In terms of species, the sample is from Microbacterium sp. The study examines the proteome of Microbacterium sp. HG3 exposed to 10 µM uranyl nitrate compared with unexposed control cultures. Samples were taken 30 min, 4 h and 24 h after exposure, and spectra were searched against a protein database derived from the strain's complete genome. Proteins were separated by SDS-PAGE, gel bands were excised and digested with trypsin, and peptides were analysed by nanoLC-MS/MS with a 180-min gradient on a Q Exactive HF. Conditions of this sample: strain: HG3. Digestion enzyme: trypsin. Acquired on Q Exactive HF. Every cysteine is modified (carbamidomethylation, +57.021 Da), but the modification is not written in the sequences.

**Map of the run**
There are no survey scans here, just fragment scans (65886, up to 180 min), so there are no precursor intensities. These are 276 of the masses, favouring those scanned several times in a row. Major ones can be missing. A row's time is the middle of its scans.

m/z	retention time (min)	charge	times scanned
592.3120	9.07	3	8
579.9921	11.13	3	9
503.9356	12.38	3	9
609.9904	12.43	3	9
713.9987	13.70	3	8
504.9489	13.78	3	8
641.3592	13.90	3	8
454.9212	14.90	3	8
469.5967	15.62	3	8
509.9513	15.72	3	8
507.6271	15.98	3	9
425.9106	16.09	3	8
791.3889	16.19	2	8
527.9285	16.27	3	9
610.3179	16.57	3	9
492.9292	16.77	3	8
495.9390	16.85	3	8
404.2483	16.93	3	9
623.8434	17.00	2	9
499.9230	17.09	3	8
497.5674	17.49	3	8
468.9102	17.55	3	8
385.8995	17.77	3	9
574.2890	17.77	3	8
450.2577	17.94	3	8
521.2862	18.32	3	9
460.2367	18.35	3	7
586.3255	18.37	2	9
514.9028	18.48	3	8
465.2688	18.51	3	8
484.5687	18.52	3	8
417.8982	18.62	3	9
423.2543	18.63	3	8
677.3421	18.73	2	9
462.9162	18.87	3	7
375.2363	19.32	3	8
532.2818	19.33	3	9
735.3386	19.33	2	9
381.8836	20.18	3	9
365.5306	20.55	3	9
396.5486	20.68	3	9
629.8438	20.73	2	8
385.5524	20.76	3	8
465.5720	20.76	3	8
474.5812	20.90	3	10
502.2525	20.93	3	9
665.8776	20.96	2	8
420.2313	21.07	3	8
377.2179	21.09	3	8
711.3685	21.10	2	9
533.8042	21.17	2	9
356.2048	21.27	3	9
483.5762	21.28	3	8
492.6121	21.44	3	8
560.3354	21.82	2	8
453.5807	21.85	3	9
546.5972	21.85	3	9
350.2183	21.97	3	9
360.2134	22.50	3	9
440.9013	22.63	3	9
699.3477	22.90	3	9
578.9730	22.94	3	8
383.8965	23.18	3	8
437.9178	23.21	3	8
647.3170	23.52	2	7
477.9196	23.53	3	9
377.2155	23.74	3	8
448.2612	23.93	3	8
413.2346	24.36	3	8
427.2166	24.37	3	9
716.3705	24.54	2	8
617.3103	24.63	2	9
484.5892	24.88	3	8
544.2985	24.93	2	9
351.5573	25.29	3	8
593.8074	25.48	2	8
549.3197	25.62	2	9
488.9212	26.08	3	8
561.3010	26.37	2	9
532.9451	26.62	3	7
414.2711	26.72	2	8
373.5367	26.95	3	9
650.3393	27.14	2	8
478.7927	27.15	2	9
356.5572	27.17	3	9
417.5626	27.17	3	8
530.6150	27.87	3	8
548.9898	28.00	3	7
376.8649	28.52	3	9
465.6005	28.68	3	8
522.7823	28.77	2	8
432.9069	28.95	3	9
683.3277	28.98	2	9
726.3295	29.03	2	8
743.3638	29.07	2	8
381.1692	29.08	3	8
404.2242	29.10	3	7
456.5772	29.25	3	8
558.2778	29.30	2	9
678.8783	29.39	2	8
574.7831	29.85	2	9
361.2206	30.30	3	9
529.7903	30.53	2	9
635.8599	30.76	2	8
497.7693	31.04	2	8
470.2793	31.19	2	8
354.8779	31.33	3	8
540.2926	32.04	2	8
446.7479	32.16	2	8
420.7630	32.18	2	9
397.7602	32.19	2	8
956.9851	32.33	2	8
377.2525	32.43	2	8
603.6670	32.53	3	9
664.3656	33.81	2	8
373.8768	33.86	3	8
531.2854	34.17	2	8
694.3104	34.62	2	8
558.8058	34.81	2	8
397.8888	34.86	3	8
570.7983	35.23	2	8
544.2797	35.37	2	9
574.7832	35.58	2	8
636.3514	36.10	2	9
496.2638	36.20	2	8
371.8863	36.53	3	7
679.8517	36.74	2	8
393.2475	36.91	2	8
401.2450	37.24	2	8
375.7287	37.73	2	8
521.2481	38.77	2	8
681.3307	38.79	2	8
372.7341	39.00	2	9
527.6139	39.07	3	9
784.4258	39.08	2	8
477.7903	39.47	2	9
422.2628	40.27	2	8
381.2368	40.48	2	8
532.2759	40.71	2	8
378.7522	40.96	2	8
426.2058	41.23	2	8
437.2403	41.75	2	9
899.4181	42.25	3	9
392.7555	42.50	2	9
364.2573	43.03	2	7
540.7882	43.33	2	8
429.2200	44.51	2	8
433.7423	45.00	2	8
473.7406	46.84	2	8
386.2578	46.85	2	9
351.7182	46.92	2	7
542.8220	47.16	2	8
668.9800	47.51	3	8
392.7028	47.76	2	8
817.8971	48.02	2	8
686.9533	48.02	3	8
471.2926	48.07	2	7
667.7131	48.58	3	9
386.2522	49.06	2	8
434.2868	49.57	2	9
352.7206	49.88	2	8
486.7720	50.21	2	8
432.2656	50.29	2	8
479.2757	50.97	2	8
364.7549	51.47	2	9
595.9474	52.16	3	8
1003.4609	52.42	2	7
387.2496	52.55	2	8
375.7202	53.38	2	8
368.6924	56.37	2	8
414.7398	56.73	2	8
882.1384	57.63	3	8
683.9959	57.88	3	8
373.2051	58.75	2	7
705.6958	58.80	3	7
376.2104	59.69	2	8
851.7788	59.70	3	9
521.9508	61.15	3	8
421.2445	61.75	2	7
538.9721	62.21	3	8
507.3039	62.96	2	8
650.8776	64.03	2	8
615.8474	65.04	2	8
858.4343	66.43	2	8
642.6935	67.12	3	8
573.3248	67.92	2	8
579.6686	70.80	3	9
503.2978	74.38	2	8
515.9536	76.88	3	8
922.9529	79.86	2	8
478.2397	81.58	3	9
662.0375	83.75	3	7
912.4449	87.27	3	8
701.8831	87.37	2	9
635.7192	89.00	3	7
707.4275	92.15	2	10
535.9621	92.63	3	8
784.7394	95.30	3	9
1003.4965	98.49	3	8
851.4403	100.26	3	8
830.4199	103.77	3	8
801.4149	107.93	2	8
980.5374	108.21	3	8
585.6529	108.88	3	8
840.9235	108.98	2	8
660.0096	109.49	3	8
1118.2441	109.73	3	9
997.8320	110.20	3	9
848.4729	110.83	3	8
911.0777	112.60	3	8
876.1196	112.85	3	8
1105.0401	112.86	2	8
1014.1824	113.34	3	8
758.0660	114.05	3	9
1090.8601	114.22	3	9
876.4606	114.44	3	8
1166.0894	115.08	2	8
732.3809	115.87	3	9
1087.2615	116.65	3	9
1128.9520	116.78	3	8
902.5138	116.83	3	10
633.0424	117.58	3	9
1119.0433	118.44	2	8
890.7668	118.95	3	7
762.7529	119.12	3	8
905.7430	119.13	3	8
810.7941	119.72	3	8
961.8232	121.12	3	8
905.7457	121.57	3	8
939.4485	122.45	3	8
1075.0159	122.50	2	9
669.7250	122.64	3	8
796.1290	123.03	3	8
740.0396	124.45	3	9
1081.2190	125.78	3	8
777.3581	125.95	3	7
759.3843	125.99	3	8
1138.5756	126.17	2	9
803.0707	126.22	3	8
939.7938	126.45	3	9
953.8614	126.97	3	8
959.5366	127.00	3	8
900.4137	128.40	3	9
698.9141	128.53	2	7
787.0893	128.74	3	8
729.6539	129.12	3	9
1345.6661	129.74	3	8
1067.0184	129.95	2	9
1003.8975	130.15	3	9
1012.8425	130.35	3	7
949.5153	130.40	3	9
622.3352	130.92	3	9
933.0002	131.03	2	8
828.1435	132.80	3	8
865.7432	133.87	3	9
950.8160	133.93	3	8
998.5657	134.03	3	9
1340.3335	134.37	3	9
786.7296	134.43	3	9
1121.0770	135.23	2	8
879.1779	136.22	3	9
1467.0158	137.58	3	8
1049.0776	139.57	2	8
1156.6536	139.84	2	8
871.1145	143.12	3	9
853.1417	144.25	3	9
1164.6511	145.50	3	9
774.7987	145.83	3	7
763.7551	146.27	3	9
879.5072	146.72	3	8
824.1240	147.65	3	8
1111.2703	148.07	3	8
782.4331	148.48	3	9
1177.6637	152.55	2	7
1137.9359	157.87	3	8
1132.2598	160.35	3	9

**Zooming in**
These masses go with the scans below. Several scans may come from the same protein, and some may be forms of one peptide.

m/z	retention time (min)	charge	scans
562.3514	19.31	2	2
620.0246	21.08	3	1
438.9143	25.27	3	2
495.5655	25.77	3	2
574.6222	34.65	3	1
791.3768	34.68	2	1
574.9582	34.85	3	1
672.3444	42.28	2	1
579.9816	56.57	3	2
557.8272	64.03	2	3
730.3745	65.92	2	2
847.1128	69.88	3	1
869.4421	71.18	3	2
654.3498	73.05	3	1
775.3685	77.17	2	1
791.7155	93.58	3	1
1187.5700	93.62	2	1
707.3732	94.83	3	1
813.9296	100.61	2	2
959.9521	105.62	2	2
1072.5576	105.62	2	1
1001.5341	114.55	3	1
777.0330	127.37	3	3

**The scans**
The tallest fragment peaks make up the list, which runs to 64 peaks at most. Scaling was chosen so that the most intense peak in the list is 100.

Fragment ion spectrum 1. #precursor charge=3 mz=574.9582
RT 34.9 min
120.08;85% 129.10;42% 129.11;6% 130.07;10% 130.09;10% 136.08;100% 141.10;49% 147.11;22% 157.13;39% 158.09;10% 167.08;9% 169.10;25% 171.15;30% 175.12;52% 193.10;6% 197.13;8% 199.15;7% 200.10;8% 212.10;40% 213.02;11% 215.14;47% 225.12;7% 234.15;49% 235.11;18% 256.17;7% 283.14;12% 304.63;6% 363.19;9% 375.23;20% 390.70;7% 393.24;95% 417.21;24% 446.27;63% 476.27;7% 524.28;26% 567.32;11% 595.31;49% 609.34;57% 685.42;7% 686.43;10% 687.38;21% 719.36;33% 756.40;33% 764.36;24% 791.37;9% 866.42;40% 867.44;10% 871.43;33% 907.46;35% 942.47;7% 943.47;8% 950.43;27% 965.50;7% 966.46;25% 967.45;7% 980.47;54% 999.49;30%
Peptide: RVHMAQGADFYASLR with an M+1 precursor (99%)
Protein: GTPase Der (der, A0A4Y4BCM1, Microbacterium maritypicum)
Interpreted peaks:
120.08;85% [b2-NH3^2] 129.10;42% [?] 129.11;6% [a1] 130.07;10% [?] 130.09;10% [?] 136.08;100% [imm(Y)] 141.10;49% [?] 147.11;22% [?] 157.13;39% [?] 158.09;10% [y1-NH3] 167.08;9% [?] 169.10;25% [?] 171.15;30% [?] 175.12;52% [y1] 193.10;6% [?] 197.13;8% [?] 199.15;7% [?] 200.10;8% [internal AQ] 212.10;40% [?] 213.02;11% [?] 215.14;47% [?] 225.12;7% [?] 234.15;49% [?] 235.11;18% [internal YA] 256.17;7% [b2] 283.14;12% [?] 304.63;6% [?] 363.19;9% [?] 375.23;20% [y3] 390.70;7% [b7^2] 393.24;95% [b3] 417.21;24% [b8-H2O^2] 446.27;63% [y4] 476.27;7% [?] 524.28;26% [b4] 567.32;11% [a5] 595.31;49% [b5] 609.34;57% [y5] 685.42;7% [?] 686.43;10% [?] 687.38;21% [?] 719.36;33% [?] 756.40;33% [y6] 764.36;24% [?] 791.37;9% [?] 866.42;40% [?] 867.44;10% [?] 871.43;33% [y7] 907.46;35% [?] 942.47;7% [y8] 943.47;8% [y8 13C] 950.43;27% [?] 965.50;7% [?] 966.46;25% [b9] 967.45;7% [?] 980.47;54% [?] 999.49;30% [y9]

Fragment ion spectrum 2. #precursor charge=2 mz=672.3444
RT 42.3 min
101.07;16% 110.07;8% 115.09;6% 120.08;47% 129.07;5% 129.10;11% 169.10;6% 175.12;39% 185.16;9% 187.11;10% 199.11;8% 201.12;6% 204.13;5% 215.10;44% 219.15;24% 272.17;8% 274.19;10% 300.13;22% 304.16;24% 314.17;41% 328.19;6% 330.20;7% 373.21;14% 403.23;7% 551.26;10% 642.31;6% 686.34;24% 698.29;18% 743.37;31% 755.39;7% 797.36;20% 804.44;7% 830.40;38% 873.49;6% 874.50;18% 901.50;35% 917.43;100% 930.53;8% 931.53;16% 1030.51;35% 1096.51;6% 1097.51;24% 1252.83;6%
Peptide: VDVLSSGPADEVR (99%)
Interpreted peaks:
101.07;16% [?] 110.07;8% [?] 115.09;6% [?] 120.08;47% [?] 129.07;5% [?] 129.10;11% [?] 169.10;6% [internal PA] 175.12;39% [y1] 185.16;9% [?] 187.11;10% [a2] 199.11;8% [?] 201.12;6% [internal LS] 204.13;5% [?] 215.10;44% [b2] 219.15;24% [?] 272.17;8% [?] 274.19;10% [y2] 300.13;22% [?] 304.16;24% [?] 314.17;41% [b3] 328.19;6% [internal DVL] 330.20;7% [?] 373.21;14% [?] 403.23;7% [y3] 551.26;10% [?] 642.31;6% [?] 686.34;24% [y6] 698.29;18% [?] 743.37;31% [y7] 755.39;7% [b8] 797.36;20% [?] 804.44;7% [?] 830.40;38% [y8] 873.49;6% [?] 874.50;18% [?] 901.50;35% [?] 917.43;100% [y9] 930.53;8% [?] 931.53;16% [?] 1030.51;35% [y10] 1096.51;6% [?] 1097.51;24% [?] 1252.83;6% [?]

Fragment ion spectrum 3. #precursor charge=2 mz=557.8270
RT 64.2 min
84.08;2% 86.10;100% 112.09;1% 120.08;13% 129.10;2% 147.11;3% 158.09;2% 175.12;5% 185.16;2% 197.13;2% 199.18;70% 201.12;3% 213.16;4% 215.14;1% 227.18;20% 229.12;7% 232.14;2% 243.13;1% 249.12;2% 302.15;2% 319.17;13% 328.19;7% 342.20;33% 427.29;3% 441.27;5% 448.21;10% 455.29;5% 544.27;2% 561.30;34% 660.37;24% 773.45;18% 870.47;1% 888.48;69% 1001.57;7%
Peptide: IIDLVLESGR (99%)
Protein: GTPase Der (der, A0A4Y4BCM1, Microbacterium maritypicum)
Interpreted peaks:
84.08;2% [?] 86.10;100% [imm(L/I)] 112.09;1% [imm(R-NH3)] 120.08;13% [?] 129.10;2% [?] 147.11;3% [?] 158.09;2% [y1-NH3] 175.12;5% [y1] 185.16;2% [internal LV-CO] 197.13;2% [?] 199.18;70% [a2] 201.12;3% [internal ID-CO] 213.16;4% [internal LV] 215.14;1% [internal LE-CO] 227.18;20% [b2] 229.12;7% [internal ID] 232.14;2% [y2] 243.13;1% [internal LE] 249.12;2% [?] 302.15;2% [y3-NH3] 319.17;13% [y3] 328.19;7% [internal DLV] 342.20;33% [b3] 427.29;3% [a4] 441.27;5% [internal IDLV] 448.21;10% [y4] 455.29;5% [b4] 544.27;2% [y5-NH3] 561.30;34% [y5] 660.37;24% [y6] 773.45;18% [y7] 870.47;1% [y8-H2O] 888.48;69% [y8] 1001.57;7% [y9]

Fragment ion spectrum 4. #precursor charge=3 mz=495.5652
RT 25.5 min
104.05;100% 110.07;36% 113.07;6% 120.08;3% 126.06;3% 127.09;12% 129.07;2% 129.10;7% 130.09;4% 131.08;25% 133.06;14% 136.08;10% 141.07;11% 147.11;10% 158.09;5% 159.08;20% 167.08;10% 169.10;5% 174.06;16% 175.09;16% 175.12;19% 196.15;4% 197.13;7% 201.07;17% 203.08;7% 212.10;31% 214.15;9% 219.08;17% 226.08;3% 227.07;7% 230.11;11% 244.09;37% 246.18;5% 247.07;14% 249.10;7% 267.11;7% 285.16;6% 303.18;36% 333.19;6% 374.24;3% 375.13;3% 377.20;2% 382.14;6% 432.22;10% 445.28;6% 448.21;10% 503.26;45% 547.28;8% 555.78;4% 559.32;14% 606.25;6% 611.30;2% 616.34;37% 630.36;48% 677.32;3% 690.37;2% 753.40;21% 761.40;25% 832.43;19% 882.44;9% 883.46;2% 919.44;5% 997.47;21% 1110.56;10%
Peptide: MDQLDEHLAEQR (99%)
Protein: GTPase Der (der, A0A4Y4BCM1, Microbacterium maritypicum)
Interpreted peaks:
104.05;100% [imm(M)] 110.07;36% [imm(H)] 113.07;6% [?] 120.08;3% [?] 126.06;3% [?] 127.09;12% [?] 129.07;2% [?] 129.10;7% [?] 130.09;4% [?] 131.08;25% [?] 133.06;14% [?] 136.08;10% [?] 141.07;11% [?] 147.11;10% [?] 158.09;5% [y1-NH3] 159.08;20% [?] 167.08;10% [?] 169.10;5% [?] 174.06;16% [?] 175.09;16% [?] 175.12;19% [y1] 196.15;4% [?] 197.13;7% [?] 201.07;17% [?] 203.08;7% [?] 212.10;31% [?] 214.15;9% [?] 219.08;17% [a2] 226.08;3% [?] 227.07;7% [?] 230.11;11% [?] 244.09;37% [internal DQ] 246.18;5% [?] 247.07;14% [b2] 249.10;7% [internal EH-H2O] 267.11;7% [internal EH] 285.16;6% [?] 303.18;36% [y2] 333.19;6% [?] 374.24;3% [?] 375.13;3% [b3] 377.20;2% [y6^2] 382.14;6% [internal DEH] 432.22;10% [y3] 445.28;6% [?] 448.21;10% [?] 503.26;45% [y4] 547.28;8% [?] 555.78;4% [y9^2] 559.32;14% [?] 606.25;6% [?] 611.30;2% [y10-NH3^2] 616.34;37% [y5] 630.36;48% [?] 677.32;3% [y11^2] 690.37;2% [?] 753.40;21% [y6] 761.40;25% [?] 832.43;19% [?] 882.44;9% [y7] 883.46;2% [?] 919.44;5% [?] 997.47;21% [y8] 1110.56;10% [y9]

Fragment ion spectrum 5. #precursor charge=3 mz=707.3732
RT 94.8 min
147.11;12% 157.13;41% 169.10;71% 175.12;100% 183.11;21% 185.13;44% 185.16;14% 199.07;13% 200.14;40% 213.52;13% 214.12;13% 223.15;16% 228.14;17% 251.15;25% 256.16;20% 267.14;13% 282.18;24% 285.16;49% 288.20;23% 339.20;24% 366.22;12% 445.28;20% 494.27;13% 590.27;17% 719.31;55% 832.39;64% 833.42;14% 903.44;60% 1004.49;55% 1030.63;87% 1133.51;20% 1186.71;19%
Peptide: HLDKLVPALETALENWDR (99%)
Protein: GTPase Der (der, A0A4Y4BCM1, Microbacterium maritypicum)
Interpreted peaks:
147.11;12% [?] 157.13;41% [internal AL-CO] 169.10;71% [internal PA] 175.12;100% [y1] 183.11;21% [?] 185.13;44% [internal AL] 185.16;14% [?] 199.07;13% [?] 200.14;40% [?] 213.52;13% [?] 214.12;13% [?] 223.15;16% [a2] 228.14;17% [?] 251.15;25% [b2] 256.16;20% [?] 267.14;13% [?] 282.18;24% [internal PAL] 285.16;49% [?] 288.20;23% [?] 339.20;24% [?] 366.22;12% [?] 445.28;20% [?] 494.27;13% [b4] 590.27;17% [y4] 719.31;55% [y5] 832.39;64% [y6] 833.42;14% [?] 903.44;60% [y7] 1004.49;55% [y8] 1030.63;87% [?] 1133.51;20% [y9] 1186.71;19% [?]

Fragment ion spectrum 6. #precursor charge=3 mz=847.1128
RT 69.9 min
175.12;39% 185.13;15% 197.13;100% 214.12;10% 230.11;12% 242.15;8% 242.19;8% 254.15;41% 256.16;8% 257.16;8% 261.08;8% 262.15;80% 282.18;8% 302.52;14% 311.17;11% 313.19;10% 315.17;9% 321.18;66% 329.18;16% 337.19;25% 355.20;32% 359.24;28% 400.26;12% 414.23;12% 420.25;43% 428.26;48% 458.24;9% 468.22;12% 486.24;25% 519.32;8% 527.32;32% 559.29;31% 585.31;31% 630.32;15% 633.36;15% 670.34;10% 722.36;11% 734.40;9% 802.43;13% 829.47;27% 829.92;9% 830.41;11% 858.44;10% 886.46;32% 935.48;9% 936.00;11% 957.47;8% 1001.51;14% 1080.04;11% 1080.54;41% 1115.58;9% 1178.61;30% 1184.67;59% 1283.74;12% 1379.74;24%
Peptide: AIPVGTMVLVDGDRGTVEVAPAESR (90%)
Interpreted peaks:
175.12;39% [y1] 185.13;15% [b2] 197.13;100% [?] 214.12;10% [?] 230.11;12% [?] 242.15;8% [?] 242.19;8% [?] 254.15;41% [?] 256.16;8% [?] 257.16;8% [?] 261.08;8% [?] 262.15;80% [y2] 282.18;8% [b3] 302.52;14% [?] 311.17;11% [?] 313.19;10% [?] 315.17;9% [?] 321.18;66% [?] 329.18;16% [?] 337.19;25% [?] 355.20;32% [?] 359.24;28% [?] 400.26;12% [?] 414.23;12% [?] 420.25;43% [?] 428.26;48% [?] 458.24;9% [?] 468.22;12% [?] 486.24;25% [?] 519.32;8% [?] 527.32;32% [?] 559.29;31% [y5] 585.31;31% [?] 630.32;15% [y6] 633.36;15% [?] 670.34;10% [?] 722.36;11% [y14^2] 734.40;9% [?] 802.43;13% [?] 829.47;27% [?] 829.92;9% [?] 830.41;11% [?] 858.44;10% [y8] 886.46;32% [?] 935.48;9% [y18^2] 936.00;11% [?] 957.47;8% [?] 1001.51;14% [?] 1080.04;11% [y21^2] 1080.54;41% [?] 1115.58;9% [y11] 1178.61;30% [?] 1184.67;59% [?] 1283.74;12% [?] 1379.74;24% [?]

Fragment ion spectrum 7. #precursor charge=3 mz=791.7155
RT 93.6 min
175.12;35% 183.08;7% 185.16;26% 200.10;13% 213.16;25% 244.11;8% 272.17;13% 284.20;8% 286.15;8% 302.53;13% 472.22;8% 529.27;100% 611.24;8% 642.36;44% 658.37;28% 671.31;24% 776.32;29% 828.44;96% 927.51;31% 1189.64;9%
Peptide: AQGWEVPDSQSNFVWLPAGER (90%)
Interpreted peaks:
175.12;35% [y1] 183.08;7% [b2-NH3] 185.16;26% [?] 200.10;13% [b2] 213.16;25% [?] 244.11;8% [internal GW] 272.17;13% [?] 284.20;8% [?] 286.15;8% [y2-H2O] 302.53;13% [?] 472.22;8% [internal GWEV] 529.27;100% [y5] 611.24;8% [?] 642.36;44% [y6] 658.37;28% [?] 671.31;24% [b6] 776.32;29% [?] 828.44;96% [y7] 927.51;31% [y8] 1189.64;9% [?]

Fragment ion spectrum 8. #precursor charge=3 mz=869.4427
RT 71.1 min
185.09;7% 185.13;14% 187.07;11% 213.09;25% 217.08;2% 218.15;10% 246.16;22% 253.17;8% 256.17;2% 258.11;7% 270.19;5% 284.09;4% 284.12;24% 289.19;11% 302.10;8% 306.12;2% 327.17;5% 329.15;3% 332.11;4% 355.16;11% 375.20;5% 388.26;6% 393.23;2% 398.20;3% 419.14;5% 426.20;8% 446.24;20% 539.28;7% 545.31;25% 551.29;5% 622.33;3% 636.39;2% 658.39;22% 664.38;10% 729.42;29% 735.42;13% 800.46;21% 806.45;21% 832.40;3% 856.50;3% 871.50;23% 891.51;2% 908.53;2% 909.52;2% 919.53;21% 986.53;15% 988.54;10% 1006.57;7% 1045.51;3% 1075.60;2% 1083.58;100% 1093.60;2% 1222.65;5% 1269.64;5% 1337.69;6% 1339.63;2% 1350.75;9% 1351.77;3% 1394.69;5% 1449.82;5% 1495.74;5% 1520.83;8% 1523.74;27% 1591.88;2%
Peptide: LAASLAHAALSSEDGEPDAAALVAEAR (99%)
Interpreted peaks:
185.09;7% [internal PD-CO] 185.13;14% [b2] 187.07;11% [internal GE] 213.09;25% [internal PD] 217.08;2% [internal SE] 218.15;10% [?] 246.16;22% [y2] 253.17;8% [?] 256.17;2% [b3] 258.11;7% [internal DAA] 270.19;5% [?] 284.09;4% [internal EDG-H2O] 284.12;24% [internal GEP] 289.19;11% [?] 302.10;8% [internal EDG] 306.12;2% [?] 327.17;5% [?] 329.15;3% [internal DAAA] 332.11;4% [internal SED] 355.16;11% [internal PDAA] 375.20;5% [y3] 388.26;6% [?] 393.23;2% [internal LAHA] 398.20;3% [?] 419.14;5% [internal SSED] 426.20;8% [internal PDAAA] 446.24;20% [y4] 539.28;7% [internal PDAAAL] 545.31;25% [y5] 551.29;5% [?] 622.33;3% [?] 636.39;2% [a7] 658.39;22% [y6] 664.38;10% [b7] 729.42;29% [y7] 735.42;13% [b8] 800.46;21% [y8] 806.45;21% [b9] 832.40;3% [?] 856.50;3% [?] 871.50;23% [y9] 891.51;2% [?] 908.53;2% [?] 909.52;2% [?] 919.53;21% [b10] 986.53;15% [y10] 988.54;10% [?] 1006.57;7% [b11] 1045.51;3% [?] 1075.60;2% [b12-H2O] 1083.58;100% [y11] 1093.60;2% [b12] 1222.65;5% [b13] 1269.64;5% [y13] 1337.69;6% [?] 1339.63;2% [?] 1350.75;9% [?] 1351.77;3% [?] 1394.69;5% [b15] 1449.82;5% [?] 1495.74;5% [a16] 1520.83;8% [?] 1523.74;27% [b16] 1591.88;2% [?]

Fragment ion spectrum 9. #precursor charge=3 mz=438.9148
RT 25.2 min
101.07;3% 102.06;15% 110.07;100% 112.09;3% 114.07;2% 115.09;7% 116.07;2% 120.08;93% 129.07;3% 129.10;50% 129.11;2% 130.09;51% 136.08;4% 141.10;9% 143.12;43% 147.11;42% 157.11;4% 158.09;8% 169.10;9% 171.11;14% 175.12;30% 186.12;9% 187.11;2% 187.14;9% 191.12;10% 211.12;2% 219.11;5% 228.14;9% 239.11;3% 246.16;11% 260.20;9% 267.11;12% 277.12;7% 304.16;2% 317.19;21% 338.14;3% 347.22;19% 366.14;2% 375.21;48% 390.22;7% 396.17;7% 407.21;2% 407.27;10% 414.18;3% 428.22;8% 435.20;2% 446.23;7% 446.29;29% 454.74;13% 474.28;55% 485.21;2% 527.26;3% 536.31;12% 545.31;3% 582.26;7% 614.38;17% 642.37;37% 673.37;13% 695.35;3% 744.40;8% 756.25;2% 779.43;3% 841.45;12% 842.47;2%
Peptide: RAFVPAHEFLK (99%)
Interpreted peaks:
101.07;3% [?] 102.06;15% [imm(E)] 110.07;100% [imm(H)] 112.09;3% [imm(R-NH3)] 114.07;2% [?] 115.09;7% [?] 116.07;2% [?] 120.08;93% [imm(F)] 129.07;3% [?] 129.10;50% [y1-H2O] 129.11;2% [a1] 130.09;51% [y1-NH3] 136.08;4% [?] 141.10;9% [internal PA-CO] 143.12;43% [?] 147.11;42% [y1] 157.11;4% [?] 158.09;8% [?] 169.10;9% [internal PA] 171.11;14% [?] 175.12;30% [?] 186.12;9% [?] 187.11;2% [?] 187.14;9% [?] 191.12;10% [internal AF-CO] 211.12;2% [b2-NH3] 219.11;5% [internal AF] 228.14;9% [b2] 239.11;3% [internal HE-CO] 246.16;11% [?] 260.20;9% [y2] 267.11;12% [internal HE] 277.12;7% [internal EF] 304.16;2% [?] 317.19;21% [?] 338.14;3% [internal AHE] 347.22;19% [a3] 366.14;2% [?] 375.21;48% [b3] 390.22;7% [b7^2] 396.17;7% [internal HEF-H2O] 407.21;2% [?] 407.27;10% [y3] 414.18;3% [internal HEF] 428.22;8% [?] 435.20;2% [internal PAHE] 446.23;7% [b8-NH3^2] 446.29;29% [a4] 454.74;13% [b8^2] 474.28;55% [b4] 485.21;2% [internal AHEF] 527.26;3% [internal HEFL] 536.31;12% [y4] 545.31;3% [?] 582.26;7% [internal PAHEF] 614.38;17% [a6] 642.37;37% [b6] 673.37;13% [y5] 695.35;3% [internal PAHEFL] 744.40;8% [y6] 756.25;2% [?] 779.43;3% [b7] 841.45;12% [y7] 842.47;2% [?]

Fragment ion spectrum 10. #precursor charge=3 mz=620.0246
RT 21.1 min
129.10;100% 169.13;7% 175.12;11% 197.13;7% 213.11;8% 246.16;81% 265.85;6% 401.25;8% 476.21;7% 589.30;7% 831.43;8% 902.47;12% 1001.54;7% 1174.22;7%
Peptide: KSGKPVFLVANKIDDAR (98%)
Protein: GTPase Der (der, A0A4Y4BCM1, Microbacterium maritypicum)
Interpreted peaks:
129.10;100% [?] 169.13;7% [internal PV-CO] 175.12;11% [y1] 197.13;7% [internal PV] 213.11;8% [?] 246.16;81% [y2] 265.85;6% [?] 401.25;8% [b4] 476.21;7% [y4] 589.30;7% [y5] 831.43;8% [y7] 902.47;12% [y8] 1001.54;7% [y9] 1174.22;7% [?]

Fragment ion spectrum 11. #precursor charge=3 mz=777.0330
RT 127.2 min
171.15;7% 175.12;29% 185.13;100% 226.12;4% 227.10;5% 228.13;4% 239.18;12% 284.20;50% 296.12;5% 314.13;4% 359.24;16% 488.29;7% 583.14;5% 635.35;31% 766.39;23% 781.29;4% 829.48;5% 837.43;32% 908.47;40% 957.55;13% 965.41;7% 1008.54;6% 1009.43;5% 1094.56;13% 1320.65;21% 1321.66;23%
Peptide: no confident match

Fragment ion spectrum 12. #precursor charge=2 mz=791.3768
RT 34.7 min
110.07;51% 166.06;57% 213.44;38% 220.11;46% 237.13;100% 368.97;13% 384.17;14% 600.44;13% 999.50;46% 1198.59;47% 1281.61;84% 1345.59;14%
Peptide: VHM[Oxidation]AQGADFYASLR (60%)
Protein: GTPase Der (der, A0A4Y4BCM1, Microbacterium maritypicum), if the peptide is right
Interpreted peaks:
110.07;51% [imm(H)] 166.06;57% [?] 213.44;38% [?] 220.11;46% [?] 237.13;100% [b2] 368.97;13% [?] 384.17;14% [b3] 600.44;13% [?] 999.50;46% [y9] 1198.59;47% [y11] 1281.61;84% [y12-CH4SO] 1345.59;14% [?]

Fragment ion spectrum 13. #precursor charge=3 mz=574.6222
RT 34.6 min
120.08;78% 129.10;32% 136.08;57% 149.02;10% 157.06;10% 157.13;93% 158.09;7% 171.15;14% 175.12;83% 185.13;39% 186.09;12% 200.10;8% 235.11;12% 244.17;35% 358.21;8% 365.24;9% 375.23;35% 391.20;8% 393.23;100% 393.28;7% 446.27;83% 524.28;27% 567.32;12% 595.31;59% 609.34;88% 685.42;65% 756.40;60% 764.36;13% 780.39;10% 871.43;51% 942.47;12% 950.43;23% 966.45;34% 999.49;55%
Peptide: RVHMAQGADFYASLR (99%)
Protein: GTPase Der (der, A0A4Y4BCM1, Microbacterium maritypicum)
Interpreted peaks:
120.08;78% [b2-NH3^2] 129.10;32% [?] 136.08;57% [imm(Y)] 149.02;10% [?] 157.06;10% [?] 157.13;93% [?] 158.09;7% [y1-NH3] 171.15;14% [?] 175.12;83% [y1] 185.13;39% [?] 186.09;12% [internal QG] 200.10;8% [internal AQ] 235.11;12% [internal YA] 244.17;35% [?] 358.21;8% [y3-NH3] 365.24;9% [a3] 375.23;35% [y3] 391.20;8% [?] 393.23;100% [b3] 393.28;7% [?] 446.27;83% [y4] 524.28;27% [b4] 567.32;12% [a5] 595.31;59% [b5] 609.34;88% [y5] 685.42;65% [?] 756.40;60% [y6] 764.36;13% [?] 780.39;10% [b7] 871.43;51% [y7] 942.47;12% [y8] 950.43;23% [?] 966.45;34% [b9] 999.49;55% [y9]

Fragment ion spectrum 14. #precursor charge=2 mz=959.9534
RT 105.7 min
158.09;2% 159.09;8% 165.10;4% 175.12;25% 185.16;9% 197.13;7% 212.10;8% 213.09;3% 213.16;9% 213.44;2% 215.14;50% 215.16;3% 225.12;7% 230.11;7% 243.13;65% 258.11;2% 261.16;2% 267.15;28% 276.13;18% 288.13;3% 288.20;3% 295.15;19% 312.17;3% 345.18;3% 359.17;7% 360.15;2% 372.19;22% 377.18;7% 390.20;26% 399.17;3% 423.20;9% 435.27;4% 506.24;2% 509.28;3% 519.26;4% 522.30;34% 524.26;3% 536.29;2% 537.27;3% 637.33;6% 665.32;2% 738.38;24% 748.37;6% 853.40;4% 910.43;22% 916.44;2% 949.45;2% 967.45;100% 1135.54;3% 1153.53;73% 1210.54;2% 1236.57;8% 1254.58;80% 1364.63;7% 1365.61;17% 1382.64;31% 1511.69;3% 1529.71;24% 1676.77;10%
Peptide: EIFFQTWGGDTDSFLR (99%)
Interpreted peaks:
158.09;2% [y1-NH3] 159.09;8% [imm(W)] 165.10;4% [?] 175.12;25% [y1] 185.16;9% [?] 197.13;7% [?] 212.10;8% [internal QT-H2O] 213.09;3% [?] 213.16;9% [?] 213.44;2% [?] 215.14;50% [a2] 215.16;3% [?] 225.12;7% [b2-H2O] 230.11;7% [internal QT] 243.13;65% [b2] 258.11;2% [?] 261.16;2% [internal IF] 267.15;28% [internal FF-CO] 276.13;18% [internal FQ] 288.13;3% [internal TW] 288.20;3% [y2] 295.15;19% [internal FF] 312.17;3% [?] 345.18;3% [?] 359.17;7% [internal FQT-H2O] 360.15;2% [?] 372.19;22% [b3-H2O] 377.18;7% [internal FQT] 390.20;26% [b3] 399.17;3% [?] 423.20;9% [internal FFQ] 435.27;4% [y3] 506.24;2% [?] 509.28;3% [a4] 519.26;4% [b4-H2O] 522.30;34% [y4] 524.26;3% [?] 536.29;2% [?] 537.27;3% [b4] 637.33;6% [y5] 665.32;2% [?] 738.38;24% [y6] 748.37;6% [b6-H2O] 853.40;4% [?] 910.43;22% [y8] 916.44;2% [?] 949.45;2% [?] 967.45;100% [y9] 1135.54;3% [?] 1153.53;73% [y10] 1210.54;2% [?] 1236.57;8% [y11-H2O] 1254.58;80% [y11] 1364.63;7% [y12-H2O] 1365.61;17% [y12-NH3] 1382.64;31% [y12] 1511.69;3% [y13-H2O] 1529.71;24% [y13] 1676.77;10% [y14]

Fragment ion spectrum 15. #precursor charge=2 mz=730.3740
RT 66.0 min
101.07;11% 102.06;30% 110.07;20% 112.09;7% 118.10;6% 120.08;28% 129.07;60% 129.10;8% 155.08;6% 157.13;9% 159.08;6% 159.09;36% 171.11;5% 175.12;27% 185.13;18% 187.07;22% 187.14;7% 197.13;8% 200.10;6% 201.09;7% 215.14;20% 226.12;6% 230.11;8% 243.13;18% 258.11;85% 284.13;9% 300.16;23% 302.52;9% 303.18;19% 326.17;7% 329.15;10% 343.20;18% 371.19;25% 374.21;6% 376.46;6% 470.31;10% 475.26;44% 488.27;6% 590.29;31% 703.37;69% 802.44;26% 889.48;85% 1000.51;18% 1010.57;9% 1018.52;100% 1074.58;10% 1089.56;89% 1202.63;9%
Peptide: AGELAESVLDTAAGR (99%)
Interpreted peaks:
101.07;11% [a2] 102.06;30% [imm(E)] 110.07;20% [?] 112.09;7% [imm(R-NH3)] 118.10;6% [?] 120.08;28% [?] 129.07;60% [b2] 129.10;8% [?] 155.08;6% [?] 157.13;9% [internal LA-CO] 159.08;6% [internal GE-CO] 159.09;36% [?] 171.11;5% [?] 175.12;27% [y1] 185.13;18% [internal LA] 187.07;22% [internal GE] 187.14;7% [?] 197.13;8% [?] 200.10;6% [internal AAG] 201.09;7% [internal AE] 215.14;20% [internal EL-CO] 226.12;6% [?] 230.11;8% [a3] 243.13;18% [internal EL] 258.11;85% [b3] 284.13;9% [?] 300.16;23% [internal GEL] 302.52;9% [?] 303.18;19% [y3] 326.17;7% [?] 329.15;10% [?] 343.20;18% [?] 371.19;25% [b4] 374.21;6% [y4] 376.46;6% [?] 470.31;10% [?] 475.26;44% [y5] 488.27;6% [?] 590.29;31% [y6] 703.37;69% [y7] 802.44;26% [y8] 889.48;85% [y9] 1000.51;18% [y10-H2O] 1010.57;9% [?] 1018.52;100% [y10] 1074.58;10% [?] 1089.56;89% [y11] 1202.63;9% [y12]

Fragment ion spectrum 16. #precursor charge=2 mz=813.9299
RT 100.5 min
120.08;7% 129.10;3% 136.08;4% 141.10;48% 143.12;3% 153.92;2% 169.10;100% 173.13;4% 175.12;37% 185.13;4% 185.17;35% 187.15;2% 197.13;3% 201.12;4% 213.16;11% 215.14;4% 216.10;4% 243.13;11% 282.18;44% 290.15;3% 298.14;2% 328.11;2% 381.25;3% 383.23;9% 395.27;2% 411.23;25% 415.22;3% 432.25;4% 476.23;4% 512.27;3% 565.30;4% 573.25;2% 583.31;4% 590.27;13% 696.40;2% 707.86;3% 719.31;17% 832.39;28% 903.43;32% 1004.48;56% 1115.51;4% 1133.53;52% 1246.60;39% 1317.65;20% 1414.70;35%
Compared with scan 5, the neutral mass is about 493.25 Da lighter. The peaks in common include that scan's y1, y4, y5, y6, y7, y8 and y9.
Peptide: LVPALETALENWDR (99%)
Protein: GTPase Der (der, A0A4Y4BCM1, Microbacterium maritypicum)
Interpreted peaks:
120.08;7% [?] 129.10;3% [?] 136.08;4% [?] 141.10;48% [internal PA-CO] 143.12;3% [?] 153.92;2% [?] 169.10;100% [internal PA] 173.13;4% [?] 175.12;37% [y1] 185.13;4% [internal AL] 185.17;35% [a2] 187.15;2% [?] 197.13;3% [internal VP] 201.12;4% [?] 213.16;11% [b2] 215.14;4% [internal LE-CO] 216.10;4% [?] 243.13;11% [internal LE] 282.18;44% [internal PAL] 290.15;3% [y2] 298.14;2% [?] 328.11;2% [?] 381.25;3% [b4] 383.23;9% [?] 395.27;2% [?] 411.23;25% [internal PALE] 415.22;3% [internal ALET] 432.25;4% [?] 476.23;4% [y3] 512.27;3% [internal PALET] 565.30;4% [?] 573.25;2% [y4-NH3] 583.31;4% [internal PALETA] 590.27;13% [y4] 696.40;2% [?] 707.86;3% [y12^2] 719.31;17% [y5] 832.39;28% [y6] 903.43;32% [y7] 1004.48;56% [y8] 1115.51;4% [y9-H2O] 1133.53;52% [y9] 1246.60;39% [y10] 1317.65;20% [y11] 1414.70;35% [y12]

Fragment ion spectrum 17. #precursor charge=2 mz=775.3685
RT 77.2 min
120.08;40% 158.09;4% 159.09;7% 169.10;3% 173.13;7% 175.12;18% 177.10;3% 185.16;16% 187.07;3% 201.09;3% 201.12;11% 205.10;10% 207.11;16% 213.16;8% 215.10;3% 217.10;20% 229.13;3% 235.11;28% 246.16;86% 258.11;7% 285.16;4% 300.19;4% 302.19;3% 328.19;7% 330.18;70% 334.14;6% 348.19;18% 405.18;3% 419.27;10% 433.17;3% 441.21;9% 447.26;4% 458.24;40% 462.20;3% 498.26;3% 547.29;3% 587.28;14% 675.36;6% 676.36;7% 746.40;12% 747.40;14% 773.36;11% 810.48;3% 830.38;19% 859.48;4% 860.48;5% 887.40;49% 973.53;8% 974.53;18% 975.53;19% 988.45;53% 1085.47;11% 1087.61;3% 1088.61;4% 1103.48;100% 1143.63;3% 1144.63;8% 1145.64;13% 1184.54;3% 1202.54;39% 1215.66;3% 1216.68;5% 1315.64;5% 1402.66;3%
Peptide: FSLVDTGGWEPDAR (99%)
Protein: GTPase Der (der, A0A4Y4BCM1, Microbacterium maritypicum)
Interpreted peaks:
120.08;40% [imm(F)] 158.09;4% [y1-NH3] 159.09;7% [imm(W)] 169.10;3% [?] 173.13;7% [internal SL-CO] 175.12;18% [y1] 177.10;3% [?] 185.16;16% [internal LV-CO] 187.07;3% [internal DA] 201.09;3% [?] 201.12;11% [internal SL] 205.10;10% [?] 207.11;16% [a2] 213.16;8% [internal LV] 215.10;3% [internal VD] 217.10;20% [b2-H2O] 229.13;3% [y2-NH3] 235.11;28% [b2] 246.16;86% [y2] 258.11;7% [?] 285.16;4% [?] 300.19;4% [internal SLV] 302.19;3% [?] 328.19;7% [internal LVD] 330.18;70% [b3-H2O] 334.14;6% [?] 348.19;18% [b3] 405.18;3% [?] 419.27;10% [a4] 433.17;3% [?] 441.21;9% [y4-NH3] 447.26;4% [b4] 458.24;40% [y4] 462.20;3% [?] 498.26;3% [?] 547.29;3% [?] 587.28;14% [y5] 675.36;6% [?] 676.36;7% [?] 746.40;12% [?] 747.40;14% [?] 773.36;11% [y6] 810.48;3% [?] 830.38;19% [y7] 859.48;4% [?] 860.48;5% [?] 887.40;49% [y8] 973.53;8% [?] 974.53;18% [?] 975.53;19% [?] 988.45;53% [y9] 1085.47;11% [y10-H2O] 1087.61;3% [?] 1088.61;4% [?] 1103.48;100% [y10] 1143.63;3% [?] 1144.63;8% [?] 1145.64;13% [?] 1184.54;3% [y11-H2O] 1202.54;39% [y11] 1215.66;3% [?] 1216.68;5% [?] 1315.64;5% [y12] 1402.66;3% [y13]
Probable second peptide in the scan: FGEAGINIAGMQIAR (2+), giving 205.10 b2, 334.14 b3, 405.18 b4, 462.20 b5, 675.36 y6, 746.40 y7, 859.48 y8, 973.53 y9, 1143.63 y11

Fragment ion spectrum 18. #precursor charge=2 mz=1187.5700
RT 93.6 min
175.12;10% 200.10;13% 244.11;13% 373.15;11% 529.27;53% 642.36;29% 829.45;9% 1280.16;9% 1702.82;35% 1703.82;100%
Peptide: AQGWEVPDSQSNFVWLPAGER with an M+1 precursor (90%)
Interpreted peaks:
175.12;10% [y1] 200.10;13% [b2] 244.11;13% [internal GW] 373.15;11% [internal GWE] 529.27;53% [y5] 642.36;29% [y6] 829.45;9% [?] 1280.16;9% [?] 1702.82;35% [y15] 1703.82;100% [y15 13C]

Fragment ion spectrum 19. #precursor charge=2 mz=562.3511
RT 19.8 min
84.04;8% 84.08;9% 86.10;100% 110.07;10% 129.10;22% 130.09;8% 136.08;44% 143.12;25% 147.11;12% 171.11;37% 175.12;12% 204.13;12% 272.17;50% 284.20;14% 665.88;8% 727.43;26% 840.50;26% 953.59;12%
Peptide: VAILGRPNVGK (99%)
Protein: GTPase Der (der, A0A4Y4BCM1, Microbacterium maritypicum)
Interpreted peaks:
84.04;8% [?] 84.08;9% [imm(K-NH3)] 86.10;100% [imm(L/I)] 110.07;10% [?] 129.10;22% [y1-H2O] 130.09;8% [y1-NH3] 136.08;44% [?] 143.12;25% [a2] 147.11;12% [y1] 171.11;37% [b2] 175.12;12% [?] 204.13;12% [y2] 272.17;50% [?] 284.20;14% [b3] 665.88;8% [?] 727.43;26% [y7] 840.50;26% [y8] 953.59;12% [y9]

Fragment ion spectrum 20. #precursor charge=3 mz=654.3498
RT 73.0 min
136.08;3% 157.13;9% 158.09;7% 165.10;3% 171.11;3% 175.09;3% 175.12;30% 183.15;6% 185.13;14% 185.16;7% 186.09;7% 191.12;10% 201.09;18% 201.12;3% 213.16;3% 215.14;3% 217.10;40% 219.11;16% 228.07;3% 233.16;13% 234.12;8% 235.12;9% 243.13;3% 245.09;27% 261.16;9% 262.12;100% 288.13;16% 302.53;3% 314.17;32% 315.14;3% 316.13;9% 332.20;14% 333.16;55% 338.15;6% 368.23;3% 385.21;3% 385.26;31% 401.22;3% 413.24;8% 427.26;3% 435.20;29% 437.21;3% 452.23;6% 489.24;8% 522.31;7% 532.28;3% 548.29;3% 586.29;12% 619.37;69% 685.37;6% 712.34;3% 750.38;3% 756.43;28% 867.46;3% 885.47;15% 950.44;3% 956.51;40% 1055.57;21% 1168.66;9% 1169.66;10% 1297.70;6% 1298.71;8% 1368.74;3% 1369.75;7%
Peptide: FNAFLAELVAEHPHPLR (99%)
Protein: GTPase Der (der, A0A4Y4BCM1, Microbacterium maritypicum)
Interpreted peaks:
136.08;3% [?] 157.13;9% [internal LA-CO] 158.09;7% [y1-NH3] 165.10;3% [?] 171.11;3% [internal VA] 175.09;3% [?] 175.12;30% [y1] 183.15;6% [?] 185.13;14% [internal LA] 185.16;7% [internal LV-CO] 186.09;7% [internal NA] 191.12;10% [internal AF-CO] 201.09;18% [internal AE] 201.12;3% [?] 213.16;3% [internal LV] 215.14;3% [internal EL-CO] 217.10;40% [?] 219.11;16% [internal AF] 228.07;3% [?] 233.16;13% [internal FL-CO] 234.12;8% [a2] 235.12;9% [internal HP] 243.13;3% [internal EL] 245.09;27% [b2-NH3] 261.16;9% [internal FL] 262.12;100% [b2] 288.13;16% [?] 302.53;3% [?] 314.17;32% [internal LAE] 315.14;3% [?] 316.13;9% [b3-NH3] 332.20;14% [internal AFL] 333.16;55% [b3] 338.15;6% [internal AEH] 368.23;3% [y3-NH3] 385.21;3% [?] 385.26;31% [y3] 401.22;3% [?] 413.24;8% [internal AELV] 427.26;3% [internal LAEL] 435.20;29% [?] 437.21;3% [internal VAEH] 452.23;6% [?] 489.24;8% [?] 522.31;7% [y4] 532.28;3% [?] 548.29;3% [?] 586.29;12% [?] 619.37;69% [y5] 685.37;6% [?] 712.34;3% [?] 750.38;3% [?] 756.43;28% [y6] 867.46;3% [y7-H2O] 885.47;15% [y7] 950.44;3% [?] 956.51;40% [y8] 1055.57;21% [y9] 1168.66;9% [y10] 1169.66;10% [y10 13C] 1297.70;6% [y11] 1298.71;8% [y11 13C] 1368.74;3% [y12] 1369.75;7% [?]

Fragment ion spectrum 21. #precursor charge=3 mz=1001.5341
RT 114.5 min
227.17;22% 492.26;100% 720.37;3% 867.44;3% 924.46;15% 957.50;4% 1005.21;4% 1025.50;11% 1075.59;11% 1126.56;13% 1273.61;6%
Peptide: ILFGTQASTRPPTFVLFTTGFLDPGYR (90%)
Protein: GTPase Der (der, A0A4Y4BCM1, Microbacterium maritypicum)
Interpreted peaks:
227.17;22% [b2] 492.26;100% [y4] 720.37;3% [y6] 867.44;3% [y7] 924.46;15% [y8] 957.50;4% [?] 1005.21;4% [?] 1025.50;11% [y9] 1075.59;11% [b10] 1126.56;13% [y10] 1273.61;6% [y11]

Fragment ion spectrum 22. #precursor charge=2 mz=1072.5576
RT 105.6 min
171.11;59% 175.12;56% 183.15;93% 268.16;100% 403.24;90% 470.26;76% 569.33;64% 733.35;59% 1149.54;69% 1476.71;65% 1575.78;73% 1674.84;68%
Peptide: AEVAVVVLDVSESISEQDVR (90%)
Protein: a variant or close relative of GTPase Der (der, A0A4Y4BCM1, Microbacterium maritypicum)
Interpreted peaks:
171.11;59% [internal VA] 175.12;56% [y1] 183.15;93% [?] 268.16;100% [?] 403.24;90% [?] 470.26;76% [b5] 569.33;64% [b6] 733.35;59% [y6] 1149.54;69% [y10] 1476.71;65% [y13] 1575.78;73% [y14] 1674.84;68% [y15]

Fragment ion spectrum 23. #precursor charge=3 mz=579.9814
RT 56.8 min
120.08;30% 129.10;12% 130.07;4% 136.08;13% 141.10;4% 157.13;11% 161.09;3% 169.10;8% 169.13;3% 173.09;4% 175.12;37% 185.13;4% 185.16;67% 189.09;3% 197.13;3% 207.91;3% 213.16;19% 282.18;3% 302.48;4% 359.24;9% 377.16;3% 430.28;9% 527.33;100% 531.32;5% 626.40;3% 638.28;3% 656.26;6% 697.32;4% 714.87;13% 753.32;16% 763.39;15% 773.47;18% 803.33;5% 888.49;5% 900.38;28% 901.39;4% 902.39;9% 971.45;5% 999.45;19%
Peptide: LVPPGRDDDFVPAIAR (99%)
Protein: ATP-grasp domain-containing protein (F6W70_14220, A0AAD3ZYL4, Microbacterium maritypicum)
Interpreted peaks:
120.08;30% [imm(F)] 129.10;12% [?] 130.07;4% [?] 136.08;13% [?] 141.10;4% [internal PA-CO] 157.13;11% [internal AI-CO] 161.09;3% [?] 169.10;8% [internal PA] 169.13;3% [internal VP-CO] 173.09;4% [?] 175.12;37% [y1] 185.13;4% [internal AI] 185.16;67% [a2] 189.09;3% [?] 197.13;3% [internal VP] 207.91;3% [?] 213.16;19% [b2] 282.18;3% [internal PAI] 302.48;4% [?] 359.24;9% [y3] 377.16;3% [?] 430.28;9% [y4] 527.33;100% [y5] 531.32;5% [?] 626.40;3% [y6] 638.28;3% [?] 656.26;6% [?] 697.32;4% [?] 714.87;13% [y13^2] 753.32;16% [?] 763.39;15% [y14^2] 773.47;18% [y7] 803.33;5% [?] 888.49;5% [y8] 900.38;28% [?] 901.39;4% [?] 902.39;9% [?] 971.45;5% [?] 999.45;19% [?]

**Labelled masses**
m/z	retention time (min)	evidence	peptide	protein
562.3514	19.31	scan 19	VAILGRPNVGK	der
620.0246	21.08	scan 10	KSGKPVFLVANKIDDAR	der
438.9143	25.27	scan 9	RAFVPAHEFLK	-
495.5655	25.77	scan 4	MDQLDEHLAEQR	der
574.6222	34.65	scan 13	RVHMAQGADFYASLR	der
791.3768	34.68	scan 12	VHM[Oxidation]AQGADFYASLR (uncertain)	der, if the peptide is right
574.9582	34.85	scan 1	RVHMAQGADFYASLR with an M+1 precursor	der
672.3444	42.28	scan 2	VDVLSSGPADEVR	-
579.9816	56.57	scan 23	LVPPGRDDDFVPAIAR	ATP-grasp domain-containing protein (A0AAD3ZYL4)
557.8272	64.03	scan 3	IIDLVLESGR	der
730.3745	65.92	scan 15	AGELAESVLDTAAGR	-
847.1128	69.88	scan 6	AIPVGTMVLVDGDRGTVEVAPAESR	-
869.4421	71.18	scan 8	LAASLAHAALSSEDGEPDAAALVAEAR	-
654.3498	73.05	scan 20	FNAFLAELVAEHPHPLR	der
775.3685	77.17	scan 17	FSLVDTGGWEPDAR	der
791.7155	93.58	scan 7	AQGWEVPDSQSNFVWLPAGER	-
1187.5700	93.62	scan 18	AQGWEVPDSQSNFVWLPAGER with an M+1 precursor	-
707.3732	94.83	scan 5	HLDKLVPALETALENWDR	der
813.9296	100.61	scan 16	LVPALETALENWDR	der
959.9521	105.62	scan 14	EIFFQTWGGDTDSFLR	-
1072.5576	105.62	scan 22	AEVAVVVLDVSESISEQDVR	a variant or close relative of der
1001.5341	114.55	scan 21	ILFGTQASTRPPTFVLFTTGFLDPGYR	der
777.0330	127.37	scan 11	unknown	-

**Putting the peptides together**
- Scans 1, 3, 4, 5, 10, 13, 16, 17, 19, 20, 21 and 22: 11 peptides of GTPase Der (der, A0A4Y4BCM1, Microbacterium maritypicum) or of its close relatives. Scan 12 may belong here too.